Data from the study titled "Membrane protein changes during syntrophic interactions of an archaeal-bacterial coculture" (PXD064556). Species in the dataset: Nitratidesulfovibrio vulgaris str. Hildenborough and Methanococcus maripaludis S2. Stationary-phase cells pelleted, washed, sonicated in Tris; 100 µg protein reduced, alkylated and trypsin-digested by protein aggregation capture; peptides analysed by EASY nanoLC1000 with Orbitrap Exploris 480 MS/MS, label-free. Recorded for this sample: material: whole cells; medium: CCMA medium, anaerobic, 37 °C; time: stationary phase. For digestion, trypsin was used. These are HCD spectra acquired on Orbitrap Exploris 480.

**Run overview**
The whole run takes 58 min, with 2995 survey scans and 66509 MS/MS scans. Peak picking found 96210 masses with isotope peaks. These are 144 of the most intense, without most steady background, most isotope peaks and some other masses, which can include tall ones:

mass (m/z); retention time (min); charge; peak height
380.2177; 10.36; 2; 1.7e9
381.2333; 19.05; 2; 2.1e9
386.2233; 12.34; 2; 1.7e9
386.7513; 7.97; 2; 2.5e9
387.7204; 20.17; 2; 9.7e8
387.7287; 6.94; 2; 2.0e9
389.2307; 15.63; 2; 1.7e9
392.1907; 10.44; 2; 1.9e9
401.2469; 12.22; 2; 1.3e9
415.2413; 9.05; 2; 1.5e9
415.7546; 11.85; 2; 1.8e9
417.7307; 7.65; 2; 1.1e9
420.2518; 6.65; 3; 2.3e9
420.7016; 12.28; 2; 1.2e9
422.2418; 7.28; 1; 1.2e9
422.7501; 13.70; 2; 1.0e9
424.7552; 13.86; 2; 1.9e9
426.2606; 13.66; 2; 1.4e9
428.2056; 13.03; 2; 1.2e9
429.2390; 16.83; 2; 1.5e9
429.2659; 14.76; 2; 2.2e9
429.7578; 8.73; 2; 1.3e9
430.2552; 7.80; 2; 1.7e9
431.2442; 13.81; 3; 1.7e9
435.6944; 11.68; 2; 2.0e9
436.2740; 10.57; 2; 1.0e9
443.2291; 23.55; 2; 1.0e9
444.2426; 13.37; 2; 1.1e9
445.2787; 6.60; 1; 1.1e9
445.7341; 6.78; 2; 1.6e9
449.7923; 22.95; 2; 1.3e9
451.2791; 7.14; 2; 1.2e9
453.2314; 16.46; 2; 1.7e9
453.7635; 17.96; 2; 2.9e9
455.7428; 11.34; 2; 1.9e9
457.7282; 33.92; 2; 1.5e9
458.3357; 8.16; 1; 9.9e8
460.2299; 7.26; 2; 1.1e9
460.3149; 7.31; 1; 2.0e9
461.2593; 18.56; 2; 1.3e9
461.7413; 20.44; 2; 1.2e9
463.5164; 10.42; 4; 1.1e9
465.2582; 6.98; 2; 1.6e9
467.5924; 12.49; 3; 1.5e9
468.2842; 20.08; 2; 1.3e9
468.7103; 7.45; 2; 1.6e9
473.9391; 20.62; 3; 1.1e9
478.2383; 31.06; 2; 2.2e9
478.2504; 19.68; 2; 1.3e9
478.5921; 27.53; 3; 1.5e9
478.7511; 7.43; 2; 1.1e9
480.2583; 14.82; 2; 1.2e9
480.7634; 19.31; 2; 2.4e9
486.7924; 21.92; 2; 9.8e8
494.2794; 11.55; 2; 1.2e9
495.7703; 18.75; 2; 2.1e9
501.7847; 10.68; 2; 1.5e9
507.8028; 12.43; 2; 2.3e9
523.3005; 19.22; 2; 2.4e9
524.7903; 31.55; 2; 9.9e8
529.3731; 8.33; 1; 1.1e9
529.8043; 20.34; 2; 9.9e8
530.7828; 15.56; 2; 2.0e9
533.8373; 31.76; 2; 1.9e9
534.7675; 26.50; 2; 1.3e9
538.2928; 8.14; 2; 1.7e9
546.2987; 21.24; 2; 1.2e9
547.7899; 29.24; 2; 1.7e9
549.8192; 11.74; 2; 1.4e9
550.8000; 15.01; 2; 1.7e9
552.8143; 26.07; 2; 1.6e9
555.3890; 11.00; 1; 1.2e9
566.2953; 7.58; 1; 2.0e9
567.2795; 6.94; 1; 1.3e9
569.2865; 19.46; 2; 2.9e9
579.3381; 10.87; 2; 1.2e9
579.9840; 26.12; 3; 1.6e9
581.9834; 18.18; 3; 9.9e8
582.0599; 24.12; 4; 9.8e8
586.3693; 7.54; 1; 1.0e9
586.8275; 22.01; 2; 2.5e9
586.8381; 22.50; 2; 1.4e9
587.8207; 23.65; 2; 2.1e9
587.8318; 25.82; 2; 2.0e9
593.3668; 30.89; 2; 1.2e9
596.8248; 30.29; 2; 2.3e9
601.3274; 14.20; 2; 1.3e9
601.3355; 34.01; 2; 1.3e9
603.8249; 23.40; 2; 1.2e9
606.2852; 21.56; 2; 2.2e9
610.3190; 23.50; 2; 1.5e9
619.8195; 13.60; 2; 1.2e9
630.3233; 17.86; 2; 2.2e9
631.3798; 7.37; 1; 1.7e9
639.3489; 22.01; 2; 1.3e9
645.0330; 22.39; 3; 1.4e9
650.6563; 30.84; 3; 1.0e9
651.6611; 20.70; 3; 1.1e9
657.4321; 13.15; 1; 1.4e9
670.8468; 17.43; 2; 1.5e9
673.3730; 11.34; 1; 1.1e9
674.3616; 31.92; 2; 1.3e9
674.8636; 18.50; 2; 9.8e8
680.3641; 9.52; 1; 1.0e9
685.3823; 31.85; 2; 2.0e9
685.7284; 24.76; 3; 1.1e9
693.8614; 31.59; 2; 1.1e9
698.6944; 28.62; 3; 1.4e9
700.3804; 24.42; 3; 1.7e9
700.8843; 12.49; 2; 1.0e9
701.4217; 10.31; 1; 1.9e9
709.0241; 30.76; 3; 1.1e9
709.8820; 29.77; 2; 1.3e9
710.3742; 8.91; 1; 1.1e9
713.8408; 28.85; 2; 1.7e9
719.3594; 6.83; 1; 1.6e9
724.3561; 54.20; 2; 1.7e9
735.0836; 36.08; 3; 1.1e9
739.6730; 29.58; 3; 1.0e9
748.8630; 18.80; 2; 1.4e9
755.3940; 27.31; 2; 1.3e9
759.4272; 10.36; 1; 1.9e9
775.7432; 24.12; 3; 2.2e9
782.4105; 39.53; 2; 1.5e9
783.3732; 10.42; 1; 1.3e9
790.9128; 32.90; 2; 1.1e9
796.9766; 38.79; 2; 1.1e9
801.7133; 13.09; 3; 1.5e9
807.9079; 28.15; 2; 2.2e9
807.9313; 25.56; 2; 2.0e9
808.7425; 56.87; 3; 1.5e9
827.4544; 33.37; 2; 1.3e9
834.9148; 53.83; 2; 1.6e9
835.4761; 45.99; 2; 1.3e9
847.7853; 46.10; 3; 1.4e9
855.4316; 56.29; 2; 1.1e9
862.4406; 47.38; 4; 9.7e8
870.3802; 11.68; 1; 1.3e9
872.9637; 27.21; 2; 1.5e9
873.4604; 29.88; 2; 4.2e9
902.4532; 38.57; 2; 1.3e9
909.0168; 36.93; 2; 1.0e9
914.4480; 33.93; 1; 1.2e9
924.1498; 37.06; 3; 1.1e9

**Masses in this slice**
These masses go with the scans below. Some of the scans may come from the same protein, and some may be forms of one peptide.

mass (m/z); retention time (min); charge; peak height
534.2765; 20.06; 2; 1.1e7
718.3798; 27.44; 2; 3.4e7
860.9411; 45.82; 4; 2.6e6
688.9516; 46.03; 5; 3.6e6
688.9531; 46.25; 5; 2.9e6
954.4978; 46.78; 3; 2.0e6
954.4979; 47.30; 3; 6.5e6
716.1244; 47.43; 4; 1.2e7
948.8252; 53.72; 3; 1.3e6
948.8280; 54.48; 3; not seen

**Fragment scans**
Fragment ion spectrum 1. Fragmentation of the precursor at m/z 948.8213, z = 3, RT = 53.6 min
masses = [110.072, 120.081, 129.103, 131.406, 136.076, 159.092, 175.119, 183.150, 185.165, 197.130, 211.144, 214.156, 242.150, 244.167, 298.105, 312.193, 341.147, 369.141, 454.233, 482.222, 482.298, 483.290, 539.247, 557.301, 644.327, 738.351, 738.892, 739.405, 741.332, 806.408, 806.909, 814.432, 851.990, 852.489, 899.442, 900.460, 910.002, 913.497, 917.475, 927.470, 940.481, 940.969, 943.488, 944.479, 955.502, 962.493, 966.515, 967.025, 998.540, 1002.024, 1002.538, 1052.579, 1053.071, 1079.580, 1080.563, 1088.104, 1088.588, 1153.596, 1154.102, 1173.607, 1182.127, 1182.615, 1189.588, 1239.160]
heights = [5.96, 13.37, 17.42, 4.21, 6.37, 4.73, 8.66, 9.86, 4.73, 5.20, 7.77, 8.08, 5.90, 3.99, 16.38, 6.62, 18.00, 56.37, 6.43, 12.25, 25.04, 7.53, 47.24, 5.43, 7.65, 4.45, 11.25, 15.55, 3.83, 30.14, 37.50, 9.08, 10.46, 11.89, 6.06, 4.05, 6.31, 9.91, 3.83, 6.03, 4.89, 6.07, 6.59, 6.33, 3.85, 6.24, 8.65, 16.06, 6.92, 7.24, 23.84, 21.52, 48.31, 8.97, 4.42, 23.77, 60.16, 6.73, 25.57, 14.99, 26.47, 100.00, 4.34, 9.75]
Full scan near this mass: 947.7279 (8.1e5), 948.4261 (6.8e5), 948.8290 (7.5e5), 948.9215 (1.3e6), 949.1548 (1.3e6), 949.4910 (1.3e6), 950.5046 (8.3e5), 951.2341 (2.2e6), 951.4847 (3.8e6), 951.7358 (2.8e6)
Matched peaks:
* 175.119 = y1 +R
* 738.892 = y13^2
* 851.990 = y15^2 +LI
* 966.515 = y17^2 +ND
* 1002.024 = y18^2 +A
* 1052.579 = y19^2 +T
* 1153.596 = y21^2 +MA
* 1182.127 = y22^2 +G
* 298.105 = b3 +[Gln->pyro-Glu]-QAD
* 369.141 = b4 +A
* 482.222 = b5 +L
* 539.247 = b6 +G
* 741.332 = b8 +MA
* 1079.580 = y20-17^2
* 1173.607 = y22-17^2
* 341.147 = a4
* 454.233 = a5
* 242.150 = int. ALG
* 110.072 = Imm-H
* 852.489 = y15^2+i
Shortlist:
1. [Gln->pyro-Glu]-QADALGMATANDLIGPVRDILEDHGIR: probable

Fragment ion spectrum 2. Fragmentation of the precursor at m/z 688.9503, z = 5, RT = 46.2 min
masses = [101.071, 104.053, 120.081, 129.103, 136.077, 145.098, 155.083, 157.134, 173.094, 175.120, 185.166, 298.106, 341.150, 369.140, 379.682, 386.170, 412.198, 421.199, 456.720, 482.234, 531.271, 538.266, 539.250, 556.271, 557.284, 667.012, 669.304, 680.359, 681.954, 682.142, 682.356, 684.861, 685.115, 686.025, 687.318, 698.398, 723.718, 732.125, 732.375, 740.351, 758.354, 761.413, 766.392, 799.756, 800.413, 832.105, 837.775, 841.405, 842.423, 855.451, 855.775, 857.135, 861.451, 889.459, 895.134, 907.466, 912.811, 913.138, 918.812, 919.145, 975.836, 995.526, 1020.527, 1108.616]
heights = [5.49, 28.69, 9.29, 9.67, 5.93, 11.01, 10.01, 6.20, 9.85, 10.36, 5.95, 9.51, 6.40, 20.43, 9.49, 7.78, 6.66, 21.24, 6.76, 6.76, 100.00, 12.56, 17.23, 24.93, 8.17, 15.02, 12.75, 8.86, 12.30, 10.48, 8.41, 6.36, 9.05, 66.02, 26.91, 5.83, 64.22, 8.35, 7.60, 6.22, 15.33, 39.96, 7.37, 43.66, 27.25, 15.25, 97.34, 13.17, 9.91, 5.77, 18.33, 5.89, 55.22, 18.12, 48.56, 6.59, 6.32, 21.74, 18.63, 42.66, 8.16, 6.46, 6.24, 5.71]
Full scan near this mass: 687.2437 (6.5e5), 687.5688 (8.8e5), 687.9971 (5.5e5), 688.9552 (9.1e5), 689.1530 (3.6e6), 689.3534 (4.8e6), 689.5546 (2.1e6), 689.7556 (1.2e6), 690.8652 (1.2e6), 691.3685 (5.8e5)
Matched peaks:
* 175.120 = y1 +R
* 531.271 = y8^2
* 766.392 = y12^2
* 667.012 = y16^3
* 686.025 = y17^3 +G
* 723.718 = y18^3 +I
* 761.413 = y19^3 +L
* 799.756 = y20^3 +D
* 837.775 = y21^3 +N
* 861.451 = y22^3 +A
* 895.134 = y23^3 +T
* 918.812 = y24^3 +A
* 386.170 = b4
* 556.271 = b6 +LG
* 687.318 = b7 +M
* 758.354 = b8 +A
* 298.106 = b3-17
* 369.140 = b4-17
* 482.234 = b5-17
* 538.266 = b6-18
* 539.250 = b6-17
* 669.304 = b7-18
* 740.351 = b8-18
* 841.405 = b9-18
* 889.459 = b18-17^2
* 101.071 = a1
* 145.098 = int. AT-28
* 155.083 = int. GP
* 173.094 = int. AT
* 104.053 = Imm-M
* 136.077 = Imm-Y
* 919.145 = y24^3+i
Shortlist:
1. QADALGMATANDLIGPVRDILEDHGIRYMER: probable

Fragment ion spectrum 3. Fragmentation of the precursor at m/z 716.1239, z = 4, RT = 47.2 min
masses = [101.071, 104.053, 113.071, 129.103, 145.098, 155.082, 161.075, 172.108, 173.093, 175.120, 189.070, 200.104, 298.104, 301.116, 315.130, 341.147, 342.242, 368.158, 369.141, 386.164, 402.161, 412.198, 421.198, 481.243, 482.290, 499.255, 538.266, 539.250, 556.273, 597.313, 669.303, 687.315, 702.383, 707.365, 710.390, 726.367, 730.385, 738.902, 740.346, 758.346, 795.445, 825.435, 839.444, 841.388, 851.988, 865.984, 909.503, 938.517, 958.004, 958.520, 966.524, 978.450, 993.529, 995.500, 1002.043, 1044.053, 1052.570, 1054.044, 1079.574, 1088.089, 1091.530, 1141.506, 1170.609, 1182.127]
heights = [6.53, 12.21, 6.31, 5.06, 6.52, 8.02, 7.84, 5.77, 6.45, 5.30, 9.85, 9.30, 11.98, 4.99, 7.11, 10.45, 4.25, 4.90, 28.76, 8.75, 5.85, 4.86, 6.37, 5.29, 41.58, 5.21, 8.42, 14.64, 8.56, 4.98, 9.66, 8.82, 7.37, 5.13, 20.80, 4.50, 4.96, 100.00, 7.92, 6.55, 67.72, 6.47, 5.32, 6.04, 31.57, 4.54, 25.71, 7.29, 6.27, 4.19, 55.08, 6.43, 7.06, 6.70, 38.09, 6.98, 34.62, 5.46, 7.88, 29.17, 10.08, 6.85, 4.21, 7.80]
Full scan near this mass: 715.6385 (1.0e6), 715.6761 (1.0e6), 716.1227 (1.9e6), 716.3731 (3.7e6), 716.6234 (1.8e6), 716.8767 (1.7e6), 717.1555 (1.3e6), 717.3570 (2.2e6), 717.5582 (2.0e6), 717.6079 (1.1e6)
Against scan 1, the neutral mass is about 17.02 Da heavier. The peaks in common include that scan's y1, y13^2, y15^2, y17^2, y18^2, y19^2 and y22^2. Moved by the same mass: scan 1's b3 to 315.130, b4 to 386.164, b5 to 499.255, b6 to 556.273, b8 to 758.346.
Matched peaks:
* 175.120 = y1 +R
* 482.290 = y4 +HGI
* 597.313 = y5 +D
* 726.367 = y6 +E
* 839.444 = y7 +L
* 710.390 = y12^2
* 738.902 = y13^2 +G
* 795.445 = y14^2 +I
* 851.988 = y15^2 +L
* 909.503 = y16^2 +D
* 966.524 = y17^2 +N
* 1002.043 = y18^2 +A
* 1052.570 = y19^2 +T
* 1088.089 = y20^2 +A
* 1182.127 = y22^2 +GM
* 200.104 = b2 +QA
* 315.130 = b3 +D
* 386.164 = b4 +A
* 499.255 = b5 +L
* 556.273 = b6 +G
* 687.315 = b7 +M
* 758.346 = b8 +A
* 730.385 = y13-17^2
* 958.004 = y17-17^2
* 993.529 = y18-17^2
* 1044.053 = y19-17^2
* 1079.574 = y20-17^2
* 298.104 = b3-17
* 368.158 = b4-18
* 369.141 = b4-17
* 481.243 = b5-18
* 538.266 = b6-18
* 539.250 = b6-17
* 669.303 = b7-18
* 740.346 = b8-18
* 841.388 = b9-18
* 1141.506 = b12-18
* 101.071 = a1
* 172.108 = a2
* 145.098 = int. AT-28
* 155.082 = int. GP
* 161.075 = int. GM-28
* 173.093 = int. AT
* 189.070 = int. GM
* 301.116 = int. AND
* 402.161 = int. TAND
* 104.053 = Imm-M
Shortlist:
1. QADALGMATANDLIGPVRDILEDHGIR: secure

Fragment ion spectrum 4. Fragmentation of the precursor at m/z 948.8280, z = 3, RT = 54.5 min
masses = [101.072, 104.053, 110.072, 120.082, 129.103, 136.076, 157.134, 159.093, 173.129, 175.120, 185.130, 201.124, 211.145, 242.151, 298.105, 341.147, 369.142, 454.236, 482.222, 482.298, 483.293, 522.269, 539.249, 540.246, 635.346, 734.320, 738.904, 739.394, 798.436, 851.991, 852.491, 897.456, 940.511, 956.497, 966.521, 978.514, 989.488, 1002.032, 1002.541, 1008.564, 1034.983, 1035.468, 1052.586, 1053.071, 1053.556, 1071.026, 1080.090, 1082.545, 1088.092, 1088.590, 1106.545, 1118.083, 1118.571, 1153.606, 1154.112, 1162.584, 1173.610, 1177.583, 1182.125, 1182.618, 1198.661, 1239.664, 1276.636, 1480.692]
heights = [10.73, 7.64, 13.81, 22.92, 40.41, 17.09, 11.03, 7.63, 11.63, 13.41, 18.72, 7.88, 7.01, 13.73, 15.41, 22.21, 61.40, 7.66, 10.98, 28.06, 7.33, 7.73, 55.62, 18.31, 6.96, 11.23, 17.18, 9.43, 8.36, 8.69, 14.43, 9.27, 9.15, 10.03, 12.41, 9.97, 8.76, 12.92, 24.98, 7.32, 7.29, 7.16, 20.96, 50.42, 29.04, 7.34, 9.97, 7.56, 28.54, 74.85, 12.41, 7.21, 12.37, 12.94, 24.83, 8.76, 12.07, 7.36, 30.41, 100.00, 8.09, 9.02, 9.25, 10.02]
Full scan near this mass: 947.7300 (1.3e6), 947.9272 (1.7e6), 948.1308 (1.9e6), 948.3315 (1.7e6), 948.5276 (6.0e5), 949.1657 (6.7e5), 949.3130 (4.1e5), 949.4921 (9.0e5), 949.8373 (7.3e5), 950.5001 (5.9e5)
The same precursor as scan 1. Shared peaks include that scan's b6, y1, y13^2, y15^2, y17^2, y18^2, y21^2 and y22^2.
Matched peaks:
* 175.120 = y1 +R
* 738.904 = y13^2
* 851.991 = y15^2 +LI
* 966.521 = y17^2 +ND
* 1002.032 = y18^2 +A
* 1088.092 = y20^2 +AT
* 1153.606 = y21^2 +M
* 1182.125 = y22^2 +G
* 298.105 = b3 +[Gln->pyro-Glu]-QAD
* 369.142 = b4 +A
* 482.222 = b5 +L
* 539.249 = b6 +G
* 1173.610 = y22-17^2
* 341.147 = a4
* 242.151 = int. ALG
* 101.072 = Imm-Q
* 104.053 = Imm-M
* 110.072 = Imm-H
* 852.491 = y15^2+i
* 1002.541 = y18^2+i
* 1154.112 = y21^2+i
Shortlist:
1. [Gln->pyro-Glu]-QADALGMATANDLIGPVRDILEDHGIR: probable

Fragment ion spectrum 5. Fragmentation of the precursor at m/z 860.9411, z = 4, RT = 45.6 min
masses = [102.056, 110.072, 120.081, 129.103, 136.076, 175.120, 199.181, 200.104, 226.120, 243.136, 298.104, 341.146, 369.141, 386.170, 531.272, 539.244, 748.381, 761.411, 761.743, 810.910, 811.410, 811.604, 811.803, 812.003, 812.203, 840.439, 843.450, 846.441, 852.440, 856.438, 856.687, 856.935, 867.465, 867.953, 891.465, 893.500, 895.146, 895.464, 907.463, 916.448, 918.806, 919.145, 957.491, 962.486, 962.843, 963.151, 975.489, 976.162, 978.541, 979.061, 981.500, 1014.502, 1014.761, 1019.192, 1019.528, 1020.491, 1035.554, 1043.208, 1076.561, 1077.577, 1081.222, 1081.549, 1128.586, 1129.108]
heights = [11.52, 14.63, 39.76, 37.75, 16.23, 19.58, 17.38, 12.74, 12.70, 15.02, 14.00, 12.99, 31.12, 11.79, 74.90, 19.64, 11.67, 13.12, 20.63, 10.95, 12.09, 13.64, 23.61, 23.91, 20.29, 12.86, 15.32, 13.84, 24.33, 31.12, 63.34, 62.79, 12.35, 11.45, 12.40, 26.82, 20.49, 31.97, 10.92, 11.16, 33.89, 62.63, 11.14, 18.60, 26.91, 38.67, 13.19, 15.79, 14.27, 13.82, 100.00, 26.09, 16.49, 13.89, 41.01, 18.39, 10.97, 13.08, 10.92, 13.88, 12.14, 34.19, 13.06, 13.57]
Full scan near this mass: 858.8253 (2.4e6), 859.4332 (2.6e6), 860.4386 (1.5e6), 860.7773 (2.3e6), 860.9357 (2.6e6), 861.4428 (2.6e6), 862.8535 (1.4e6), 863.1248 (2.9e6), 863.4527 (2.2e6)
Same neutral mass as scan 2, at another charge. Recurring here: that scan's b4, y1, y8^2, y19^3 and y24^3.
Matched peaks:
* 175.120 = y1 +R
* 531.272 = y8^2
* 761.411 = y19^3
* 918.806 = y24^3
* 962.486 = y25^3 +M
* 981.500 = y26^3 +G
* 1019.192 = y27^3 +L
* 1081.222 = y29^3 +DA
* 200.104 = b2 +QA
* 386.170 = b4 +DA
* 1019.528 = y17-18^2
* 1076.561 = y18-17^2
* 298.104 = b3-17
* 369.141 = b4-17
* 539.244 = b6-17
* 856.438 = prec-18^4
* 856.687 = prec-17^4
* 102.056 = Imm-E
* 110.072 = Imm-H
* 136.076 = Imm-Y
* 761.743 = y19^3+i
* 856.935 = prec-17^4+i
* 919.145 = y24^3+i
* 1081.549 = y29^3+i
Shortlist:
1. QADALGMATANDLIGPVRDILEDHGIRYMER: probable

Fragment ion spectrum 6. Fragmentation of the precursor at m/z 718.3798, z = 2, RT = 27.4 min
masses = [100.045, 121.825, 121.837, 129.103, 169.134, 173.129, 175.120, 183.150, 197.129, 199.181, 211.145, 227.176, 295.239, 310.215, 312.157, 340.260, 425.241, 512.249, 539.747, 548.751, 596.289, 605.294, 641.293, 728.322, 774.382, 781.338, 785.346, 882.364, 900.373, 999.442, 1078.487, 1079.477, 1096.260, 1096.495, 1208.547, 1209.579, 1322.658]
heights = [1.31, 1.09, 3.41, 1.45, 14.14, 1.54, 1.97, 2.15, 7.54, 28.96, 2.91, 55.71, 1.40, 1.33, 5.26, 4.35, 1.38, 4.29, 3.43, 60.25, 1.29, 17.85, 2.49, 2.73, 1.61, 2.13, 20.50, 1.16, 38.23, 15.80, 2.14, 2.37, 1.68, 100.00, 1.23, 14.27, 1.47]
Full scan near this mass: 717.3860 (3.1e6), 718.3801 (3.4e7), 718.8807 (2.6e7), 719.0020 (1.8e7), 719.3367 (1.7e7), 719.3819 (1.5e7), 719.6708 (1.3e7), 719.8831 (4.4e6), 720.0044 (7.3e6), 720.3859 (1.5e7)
Matched peaks:
* 175.120 = y1 +R
* 512.249 = y4 +SSY
* 641.293 = y5 +E
* 728.322 = y6 +S
* 785.346 = y7 +G
* 900.373 = y8 +D
* 999.442 = y9 +V
* 1096.495 = y10 +P
* 548.751 = y10^2
* 1209.579 = y11 +L
* 605.294 = y11^2
* 1322.658 = y12 +L
* 227.176 = b2 +IL
* 340.260 = b3 +L
* 882.364 = y8-18
* 1078.487 = y10-18
* 1079.477 = y10-17
* 539.747 = y10-18^2
* 596.289 = y11-18^2
* 199.181 = a2
* 169.134 = int. PV-28
* 183.150 = int. LP-28
* 197.129 = int. PV
* 211.145 = int. LP
* 310.215 = int. LPV
* 312.157 = int. PVD
* 425.241 = int. LPVD
Shortlist:
1. ILLPVDGSESSYR: secure

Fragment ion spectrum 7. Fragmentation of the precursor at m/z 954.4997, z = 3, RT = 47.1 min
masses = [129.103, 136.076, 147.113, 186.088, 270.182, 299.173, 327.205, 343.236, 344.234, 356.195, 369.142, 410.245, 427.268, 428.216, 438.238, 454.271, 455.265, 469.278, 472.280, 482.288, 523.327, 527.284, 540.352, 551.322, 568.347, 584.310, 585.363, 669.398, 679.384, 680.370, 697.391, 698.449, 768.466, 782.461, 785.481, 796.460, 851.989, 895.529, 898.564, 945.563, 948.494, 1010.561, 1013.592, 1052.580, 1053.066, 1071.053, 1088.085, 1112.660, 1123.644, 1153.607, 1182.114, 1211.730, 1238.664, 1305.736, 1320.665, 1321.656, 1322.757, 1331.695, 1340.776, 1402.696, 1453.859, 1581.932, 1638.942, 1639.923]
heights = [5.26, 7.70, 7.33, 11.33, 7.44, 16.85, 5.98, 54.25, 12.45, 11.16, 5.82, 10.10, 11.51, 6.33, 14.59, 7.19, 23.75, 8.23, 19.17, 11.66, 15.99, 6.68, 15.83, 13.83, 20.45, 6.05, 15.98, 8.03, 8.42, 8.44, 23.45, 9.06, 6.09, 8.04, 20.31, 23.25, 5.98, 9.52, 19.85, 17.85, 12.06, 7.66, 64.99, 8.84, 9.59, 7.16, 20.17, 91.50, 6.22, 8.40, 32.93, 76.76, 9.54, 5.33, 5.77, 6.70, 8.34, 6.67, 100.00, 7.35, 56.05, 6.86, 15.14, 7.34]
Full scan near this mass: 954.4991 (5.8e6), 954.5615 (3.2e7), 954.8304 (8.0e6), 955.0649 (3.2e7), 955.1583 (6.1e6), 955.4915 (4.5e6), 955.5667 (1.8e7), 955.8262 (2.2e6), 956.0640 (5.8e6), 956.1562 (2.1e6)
The same neutral mass as scan 3, in a different charge state and at about the same time. The peaks in common include that scan's y4, y15^2, y20^2 and y22^2.
Matched peaks:
* 482.288 = y4
* 851.989 = y15^2
* 1088.085 = y20^2
* 1153.607 = y21^2 +M
* 1182.114 = y22^2 +G
* 1238.664 = y23^2 +L
* 1331.695 = y25^2 +DA
* 369.142 = b4-17
* 948.494 = prec-18^3
Shortlist:
1. QADALGMATANDLIGPVRDILEDHGIR: probable
Looks chimeric with: VGIGQLEVVDLSILEPVK (2+, m/z 954.56): y1 147.113, b3 270.182, b4 327.205, y3 343.236, b5 455.265, y4 472.280, b6 568.347, y5 585.363, b7 697.391, y6 698.449, y7 785.481, b8 796.460, b9 895.529, y8 898.564, b10 1010.561, y9 1013.592, y10 1112.660, b11 1123.644, y11 1211.730, y12 1340.776, y13 1453.859, y15 1638.942

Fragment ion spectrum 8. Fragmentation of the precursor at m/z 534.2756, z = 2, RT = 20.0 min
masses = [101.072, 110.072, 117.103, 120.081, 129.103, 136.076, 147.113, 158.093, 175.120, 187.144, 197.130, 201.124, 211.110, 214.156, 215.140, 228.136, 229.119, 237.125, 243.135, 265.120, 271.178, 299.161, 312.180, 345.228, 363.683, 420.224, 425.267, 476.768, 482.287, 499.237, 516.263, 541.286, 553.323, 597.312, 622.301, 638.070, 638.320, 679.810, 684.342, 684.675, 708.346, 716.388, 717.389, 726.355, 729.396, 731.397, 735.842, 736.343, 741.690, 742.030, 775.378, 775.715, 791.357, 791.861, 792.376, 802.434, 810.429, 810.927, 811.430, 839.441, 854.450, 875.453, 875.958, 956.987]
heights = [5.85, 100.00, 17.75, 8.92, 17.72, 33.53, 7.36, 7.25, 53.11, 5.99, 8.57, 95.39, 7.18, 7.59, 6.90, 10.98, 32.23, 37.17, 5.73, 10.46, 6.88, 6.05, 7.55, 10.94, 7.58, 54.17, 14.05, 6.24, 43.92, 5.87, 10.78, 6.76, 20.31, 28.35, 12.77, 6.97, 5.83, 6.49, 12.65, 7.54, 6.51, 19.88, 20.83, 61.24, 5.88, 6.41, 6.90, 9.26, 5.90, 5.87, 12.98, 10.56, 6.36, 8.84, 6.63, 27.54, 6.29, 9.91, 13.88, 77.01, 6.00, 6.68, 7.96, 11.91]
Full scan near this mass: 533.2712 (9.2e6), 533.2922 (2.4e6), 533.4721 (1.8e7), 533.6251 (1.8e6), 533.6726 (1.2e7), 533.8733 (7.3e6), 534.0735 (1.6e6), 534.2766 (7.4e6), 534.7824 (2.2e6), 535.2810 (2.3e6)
Compared with scan 3, this peptide measures about 1793.93 Da lighter. Shared peaks include scan 3's y1, y4, y5, y6 and y7.
Matched peaks:
* 175.120 = y1 +R
* 345.228 = y3 +GI
* 482.287 = y4 +H
* 597.312 = y5 +D
* 299.161 = y5^2
* 726.355 = y6 +E
* 363.683 = y6^2
* 839.441 = y7 +L
* 420.224 = y7^2
* 476.768 = y8^2 +I
* 229.119 = b2 +DI
* 158.093 = y1-17
* 271.178 = y2-17
* 708.346 = y6-18
* 211.110 = b2-18
* 201.124 = a2
* 215.140 = int. LE-28
* 243.135 = int. LE
* 110.072 = Imm-H
Shortlist:
1. DILEDHGIR: probable

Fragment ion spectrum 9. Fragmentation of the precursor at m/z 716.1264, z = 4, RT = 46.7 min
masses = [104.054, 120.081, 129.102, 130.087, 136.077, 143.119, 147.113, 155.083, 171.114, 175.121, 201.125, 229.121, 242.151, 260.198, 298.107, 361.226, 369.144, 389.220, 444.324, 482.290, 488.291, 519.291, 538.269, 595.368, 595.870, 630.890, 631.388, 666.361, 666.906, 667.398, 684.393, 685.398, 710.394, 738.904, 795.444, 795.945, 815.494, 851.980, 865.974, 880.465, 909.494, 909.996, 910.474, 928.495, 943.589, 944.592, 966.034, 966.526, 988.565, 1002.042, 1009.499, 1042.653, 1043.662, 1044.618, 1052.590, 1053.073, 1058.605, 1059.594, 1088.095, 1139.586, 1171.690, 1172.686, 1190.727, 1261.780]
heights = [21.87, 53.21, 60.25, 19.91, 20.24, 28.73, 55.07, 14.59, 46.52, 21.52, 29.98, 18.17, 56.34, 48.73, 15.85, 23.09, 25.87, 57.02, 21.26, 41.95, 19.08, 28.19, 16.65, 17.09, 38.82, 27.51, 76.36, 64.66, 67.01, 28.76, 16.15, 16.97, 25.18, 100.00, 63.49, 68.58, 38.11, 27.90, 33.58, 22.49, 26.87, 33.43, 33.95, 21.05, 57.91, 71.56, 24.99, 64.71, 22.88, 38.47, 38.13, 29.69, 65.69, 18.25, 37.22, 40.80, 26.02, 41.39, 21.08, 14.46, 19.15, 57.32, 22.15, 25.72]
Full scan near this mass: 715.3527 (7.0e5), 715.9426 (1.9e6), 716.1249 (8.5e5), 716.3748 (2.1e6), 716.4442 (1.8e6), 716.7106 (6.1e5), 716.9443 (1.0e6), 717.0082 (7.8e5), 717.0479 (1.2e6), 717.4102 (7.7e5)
The same neutral mass as scan 7, in a different charge state and at about the same time. Shared peaks include that scan's y4, y15^2 and y20^2.
Matched peaks:
* 175.121 = y1 +R
* 482.290 = y4 +HGI
* 710.394 = y12^2
* 738.904 = y13^2 +G
* 795.444 = y14^2 +I
* 851.980 = y15^2 +L
* 909.494 = y16^2 +D
* 966.526 = y17^2 +N
* 1002.042 = y18^2 +A
* 1088.095 = y20^2 +AT
* 298.107 = b3-17
* 369.144 = b4-17
* 538.269 = b6-18
* 104.054 = Imm-M
* 795.945 = y14^2+i
* 909.996 = y16^2+i
Shortlist:
1. QADALGMATANDLIGPVRDILEDHGIR: probable
Looks chimeric with: VAAFVKELEAILK (2+, m/z 715.94): y1 147.113, b2 171.114, b3 242.151, y2 260.198, b4 389.220, y4 444.324, b5 488.291, y7 815.494, y8 943.589, y9 1042.653

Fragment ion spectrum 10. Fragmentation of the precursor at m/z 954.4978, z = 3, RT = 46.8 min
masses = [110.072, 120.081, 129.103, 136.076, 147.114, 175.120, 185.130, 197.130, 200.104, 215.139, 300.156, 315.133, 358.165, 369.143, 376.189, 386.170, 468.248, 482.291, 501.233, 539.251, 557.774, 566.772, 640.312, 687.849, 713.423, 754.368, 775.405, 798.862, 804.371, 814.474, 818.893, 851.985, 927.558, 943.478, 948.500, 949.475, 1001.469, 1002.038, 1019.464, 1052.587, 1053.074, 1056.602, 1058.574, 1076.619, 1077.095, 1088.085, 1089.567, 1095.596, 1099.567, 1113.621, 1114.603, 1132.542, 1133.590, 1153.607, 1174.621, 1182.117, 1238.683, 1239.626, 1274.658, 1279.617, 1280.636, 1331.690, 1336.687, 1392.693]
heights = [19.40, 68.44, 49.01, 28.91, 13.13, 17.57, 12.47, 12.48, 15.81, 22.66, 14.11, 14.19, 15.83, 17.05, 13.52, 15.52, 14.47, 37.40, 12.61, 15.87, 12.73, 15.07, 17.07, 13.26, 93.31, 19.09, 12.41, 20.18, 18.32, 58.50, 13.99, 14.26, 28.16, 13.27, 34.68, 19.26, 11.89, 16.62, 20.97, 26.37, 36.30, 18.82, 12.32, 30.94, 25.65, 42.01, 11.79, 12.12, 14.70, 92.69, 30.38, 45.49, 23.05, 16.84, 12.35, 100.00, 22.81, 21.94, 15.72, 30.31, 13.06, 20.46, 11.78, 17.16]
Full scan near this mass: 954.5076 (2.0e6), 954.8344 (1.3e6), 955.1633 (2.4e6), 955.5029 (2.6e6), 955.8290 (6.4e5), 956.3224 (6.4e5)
Same neutral mass as scan 9, at another charge and at about the same time. The peaks in common include scan 9's y1, y4, y15^2, y18^2 and y20^2.
Matched peaks:
* 175.120 = y1 +R
* 482.291 = y4 +HGI
* 851.985 = y15^2
* 1002.038 = y18^2 +AND
* 1088.085 = y20^2 +AT
* 1153.607 = y21^2 +M
* 1182.117 = y22^2 +G
* 1331.690 = y25^2 +DAL
* 200.104 = b2 +QA
* 315.133 = b3 +D
* 386.170 = b4 +A
* 468.248 = y8-17^2
* 369.143 = b4-17
* 539.251 = b6-17
* 948.500 = prec-18^3
* 300.156 = int. DAL
* 358.165 = int. LED
* 110.072 = Imm-H
Shortlist:
1. QADALGMATANDLIGPVRDILEDHGIR: probable

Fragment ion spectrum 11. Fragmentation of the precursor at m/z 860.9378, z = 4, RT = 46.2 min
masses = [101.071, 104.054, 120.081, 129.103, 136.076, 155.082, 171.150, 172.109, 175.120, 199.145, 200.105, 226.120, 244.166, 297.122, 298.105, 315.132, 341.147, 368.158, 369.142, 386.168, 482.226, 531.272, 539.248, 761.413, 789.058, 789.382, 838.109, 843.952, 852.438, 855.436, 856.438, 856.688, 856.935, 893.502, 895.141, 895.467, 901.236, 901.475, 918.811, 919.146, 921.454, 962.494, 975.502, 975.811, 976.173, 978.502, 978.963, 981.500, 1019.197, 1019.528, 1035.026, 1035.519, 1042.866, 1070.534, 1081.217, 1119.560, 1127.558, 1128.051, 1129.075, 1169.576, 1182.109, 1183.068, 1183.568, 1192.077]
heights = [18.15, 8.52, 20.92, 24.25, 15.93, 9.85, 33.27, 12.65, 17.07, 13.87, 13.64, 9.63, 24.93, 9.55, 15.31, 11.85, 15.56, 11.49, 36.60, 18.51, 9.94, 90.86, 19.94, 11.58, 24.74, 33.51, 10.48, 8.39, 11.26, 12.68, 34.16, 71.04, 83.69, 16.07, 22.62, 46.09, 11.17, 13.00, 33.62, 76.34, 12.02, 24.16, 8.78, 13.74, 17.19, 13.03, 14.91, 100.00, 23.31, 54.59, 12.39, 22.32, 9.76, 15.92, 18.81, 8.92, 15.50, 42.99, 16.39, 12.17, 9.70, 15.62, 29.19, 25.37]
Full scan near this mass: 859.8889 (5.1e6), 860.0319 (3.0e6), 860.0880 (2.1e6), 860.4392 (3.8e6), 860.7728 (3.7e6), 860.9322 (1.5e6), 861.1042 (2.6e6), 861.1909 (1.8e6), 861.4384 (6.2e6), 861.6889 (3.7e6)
Same neutral mass as scan 2, at another charge and at about the same time. Recurring here: that scan's b4, y1, y8^2, y19^3, y23^3 and y24^3.
Matched peaks:
* 175.120 = y1 +R
* 531.272 = y8^2
* 761.413 = y19^3
* 895.141 = y23^3
* 918.811 = y24^3 +A
* 962.494 = y25^3 +M
* 981.500 = y26^3 +G
* 1019.197 = y27^3 +L
* 1042.866 = y28^3 +A
* 1081.217 = y29^3 +D
* 200.105 = b2 +QA
* 315.132 = b3 +D
* 386.168 = b4 +A
* 1019.528 = y17-18^2
* 297.122 = b3-18
* 298.105 = b3-17
* 368.158 = b4-18
* 369.142 = b4-17
* 482.226 = b5-17
* 539.248 = b6-17
* 101.071 = a1
* 172.109 = a2
* 856.438 = prec-18^4
* 856.688 = prec-17^4
* 155.082 = int. GP
* 104.054 = Imm-M
* 136.076 = Imm-Y
* 856.935 = prec-17^4+i
* 919.146 = y24^3+i
Shortlist:
1. QADALGMATANDLIGPVRDILEDHGIRYMER: probable

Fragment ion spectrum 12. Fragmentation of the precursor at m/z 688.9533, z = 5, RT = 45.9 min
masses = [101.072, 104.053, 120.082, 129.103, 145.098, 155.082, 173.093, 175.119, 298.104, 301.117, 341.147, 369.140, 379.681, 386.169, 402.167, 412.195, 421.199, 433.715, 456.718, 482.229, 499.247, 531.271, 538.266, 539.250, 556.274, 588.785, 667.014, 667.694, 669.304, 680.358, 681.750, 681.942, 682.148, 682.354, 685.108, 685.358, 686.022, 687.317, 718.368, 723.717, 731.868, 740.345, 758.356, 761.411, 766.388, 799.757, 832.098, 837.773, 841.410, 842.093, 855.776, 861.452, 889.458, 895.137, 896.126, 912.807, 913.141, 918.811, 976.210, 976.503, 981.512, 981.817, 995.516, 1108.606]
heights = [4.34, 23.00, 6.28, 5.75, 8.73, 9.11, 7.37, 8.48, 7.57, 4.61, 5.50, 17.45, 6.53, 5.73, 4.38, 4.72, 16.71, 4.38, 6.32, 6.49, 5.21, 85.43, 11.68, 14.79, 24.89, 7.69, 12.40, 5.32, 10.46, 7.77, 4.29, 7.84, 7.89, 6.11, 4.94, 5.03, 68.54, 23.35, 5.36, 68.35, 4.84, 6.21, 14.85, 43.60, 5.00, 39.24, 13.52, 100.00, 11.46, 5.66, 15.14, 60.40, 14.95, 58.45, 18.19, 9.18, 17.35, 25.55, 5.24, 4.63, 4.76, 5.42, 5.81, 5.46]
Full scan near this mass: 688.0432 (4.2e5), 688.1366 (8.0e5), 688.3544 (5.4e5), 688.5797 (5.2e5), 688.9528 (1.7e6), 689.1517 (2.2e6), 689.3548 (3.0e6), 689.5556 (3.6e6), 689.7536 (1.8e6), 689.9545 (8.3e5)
Same neutral mass as scan 5, at another charge and at about the same time. Recurring here: that scan's b4, y1, y8^2, y19^3 and y24^3.
Matched peaks:
* 175.119 = y1 +R
* 531.271 = y8^2
* 588.785 = y9^2 +D
* 766.388 = y12^2 +ILE
* 667.014 = y16^3
* 686.022 = y17^3 +G
* 723.717 = y18^3 +I
* 761.411 = y19^3 +L
* 799.757 = y20^3 +D
* 837.773 = y21^3 +N
* 861.452 = y22^3 +A
* 895.137 = y23^3 +T
* 918.811 = y24^3 +A
* 386.169 = b4
* 499.247 = b5 +L
* 556.274 = b6 +G
* 687.317 = b7 +M
* 758.356 = b8 +A
* 298.104 = b3-17
* 369.140 = b4-17
* 482.229 = b5-17
* 538.266 = b6-18
* 539.250 = b6-17
* 669.304 = b7-18
* 740.345 = b8-18
* 889.458 = b18-17^2
* 101.072 = a1
* 145.098 = int. AT-28
* 155.082 = int. GP
* 173.093 = int. AT
* 301.117 = int. AND
* 402.167 = int. TAND
* 104.053 = Imm-M
Shortlist:
1. QADALGMATANDLIGPVRDILEDHGIRYMER: secure

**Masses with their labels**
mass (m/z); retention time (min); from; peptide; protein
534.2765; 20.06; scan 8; DILEDHGIR; Universal stress protein family (Q72G54)
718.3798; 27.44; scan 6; ILLPVDGSESSYR; Universal stress protein family (Q72G54)
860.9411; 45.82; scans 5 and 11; QADALGMATANDLIGPVRDILEDHGIRYMER; Universal stress protein family (Q72G54)
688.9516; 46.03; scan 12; QADALGMATANDLIGPVRDILEDHGIRYMER; Universal stress protein family (Q72G54)
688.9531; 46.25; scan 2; QADALGMATANDLIGPVRDILEDHGIRYMER; Universal stress protein family (Q72G54)
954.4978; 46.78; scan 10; QADALGMATANDLIGPVRDILEDHGIR; Universal stress protein family (Q72G54)
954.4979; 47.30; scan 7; QADALGMATANDLIGPVRDILEDHGIR; Universal stress protein family (Q72G54)
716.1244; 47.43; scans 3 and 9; QADALGMATANDLIGPVRDILEDHGIR; Universal stress protein family (Q72G54)
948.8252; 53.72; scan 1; [Gln->pyro-Glu]-QADALGMATANDLIGPVRDILEDHGIR; Universal stress protein family (Q72G54)
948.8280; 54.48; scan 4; [Gln->pyro-Glu]-QADALGMATANDLIGPVRDILEDHGIR; Universal stress protein family (Q72G54)

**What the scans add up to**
- Scans 1, 2, 3, 4, 5, 6, 7, 8, 9, 10, 11 and 12: 4 peptides of Universal stress protein family (DVU_0006, Q72G54, Nitratidesulfovibrio vulgaris). These scans cover residues 6-18 and 68-98 of its 154 residues.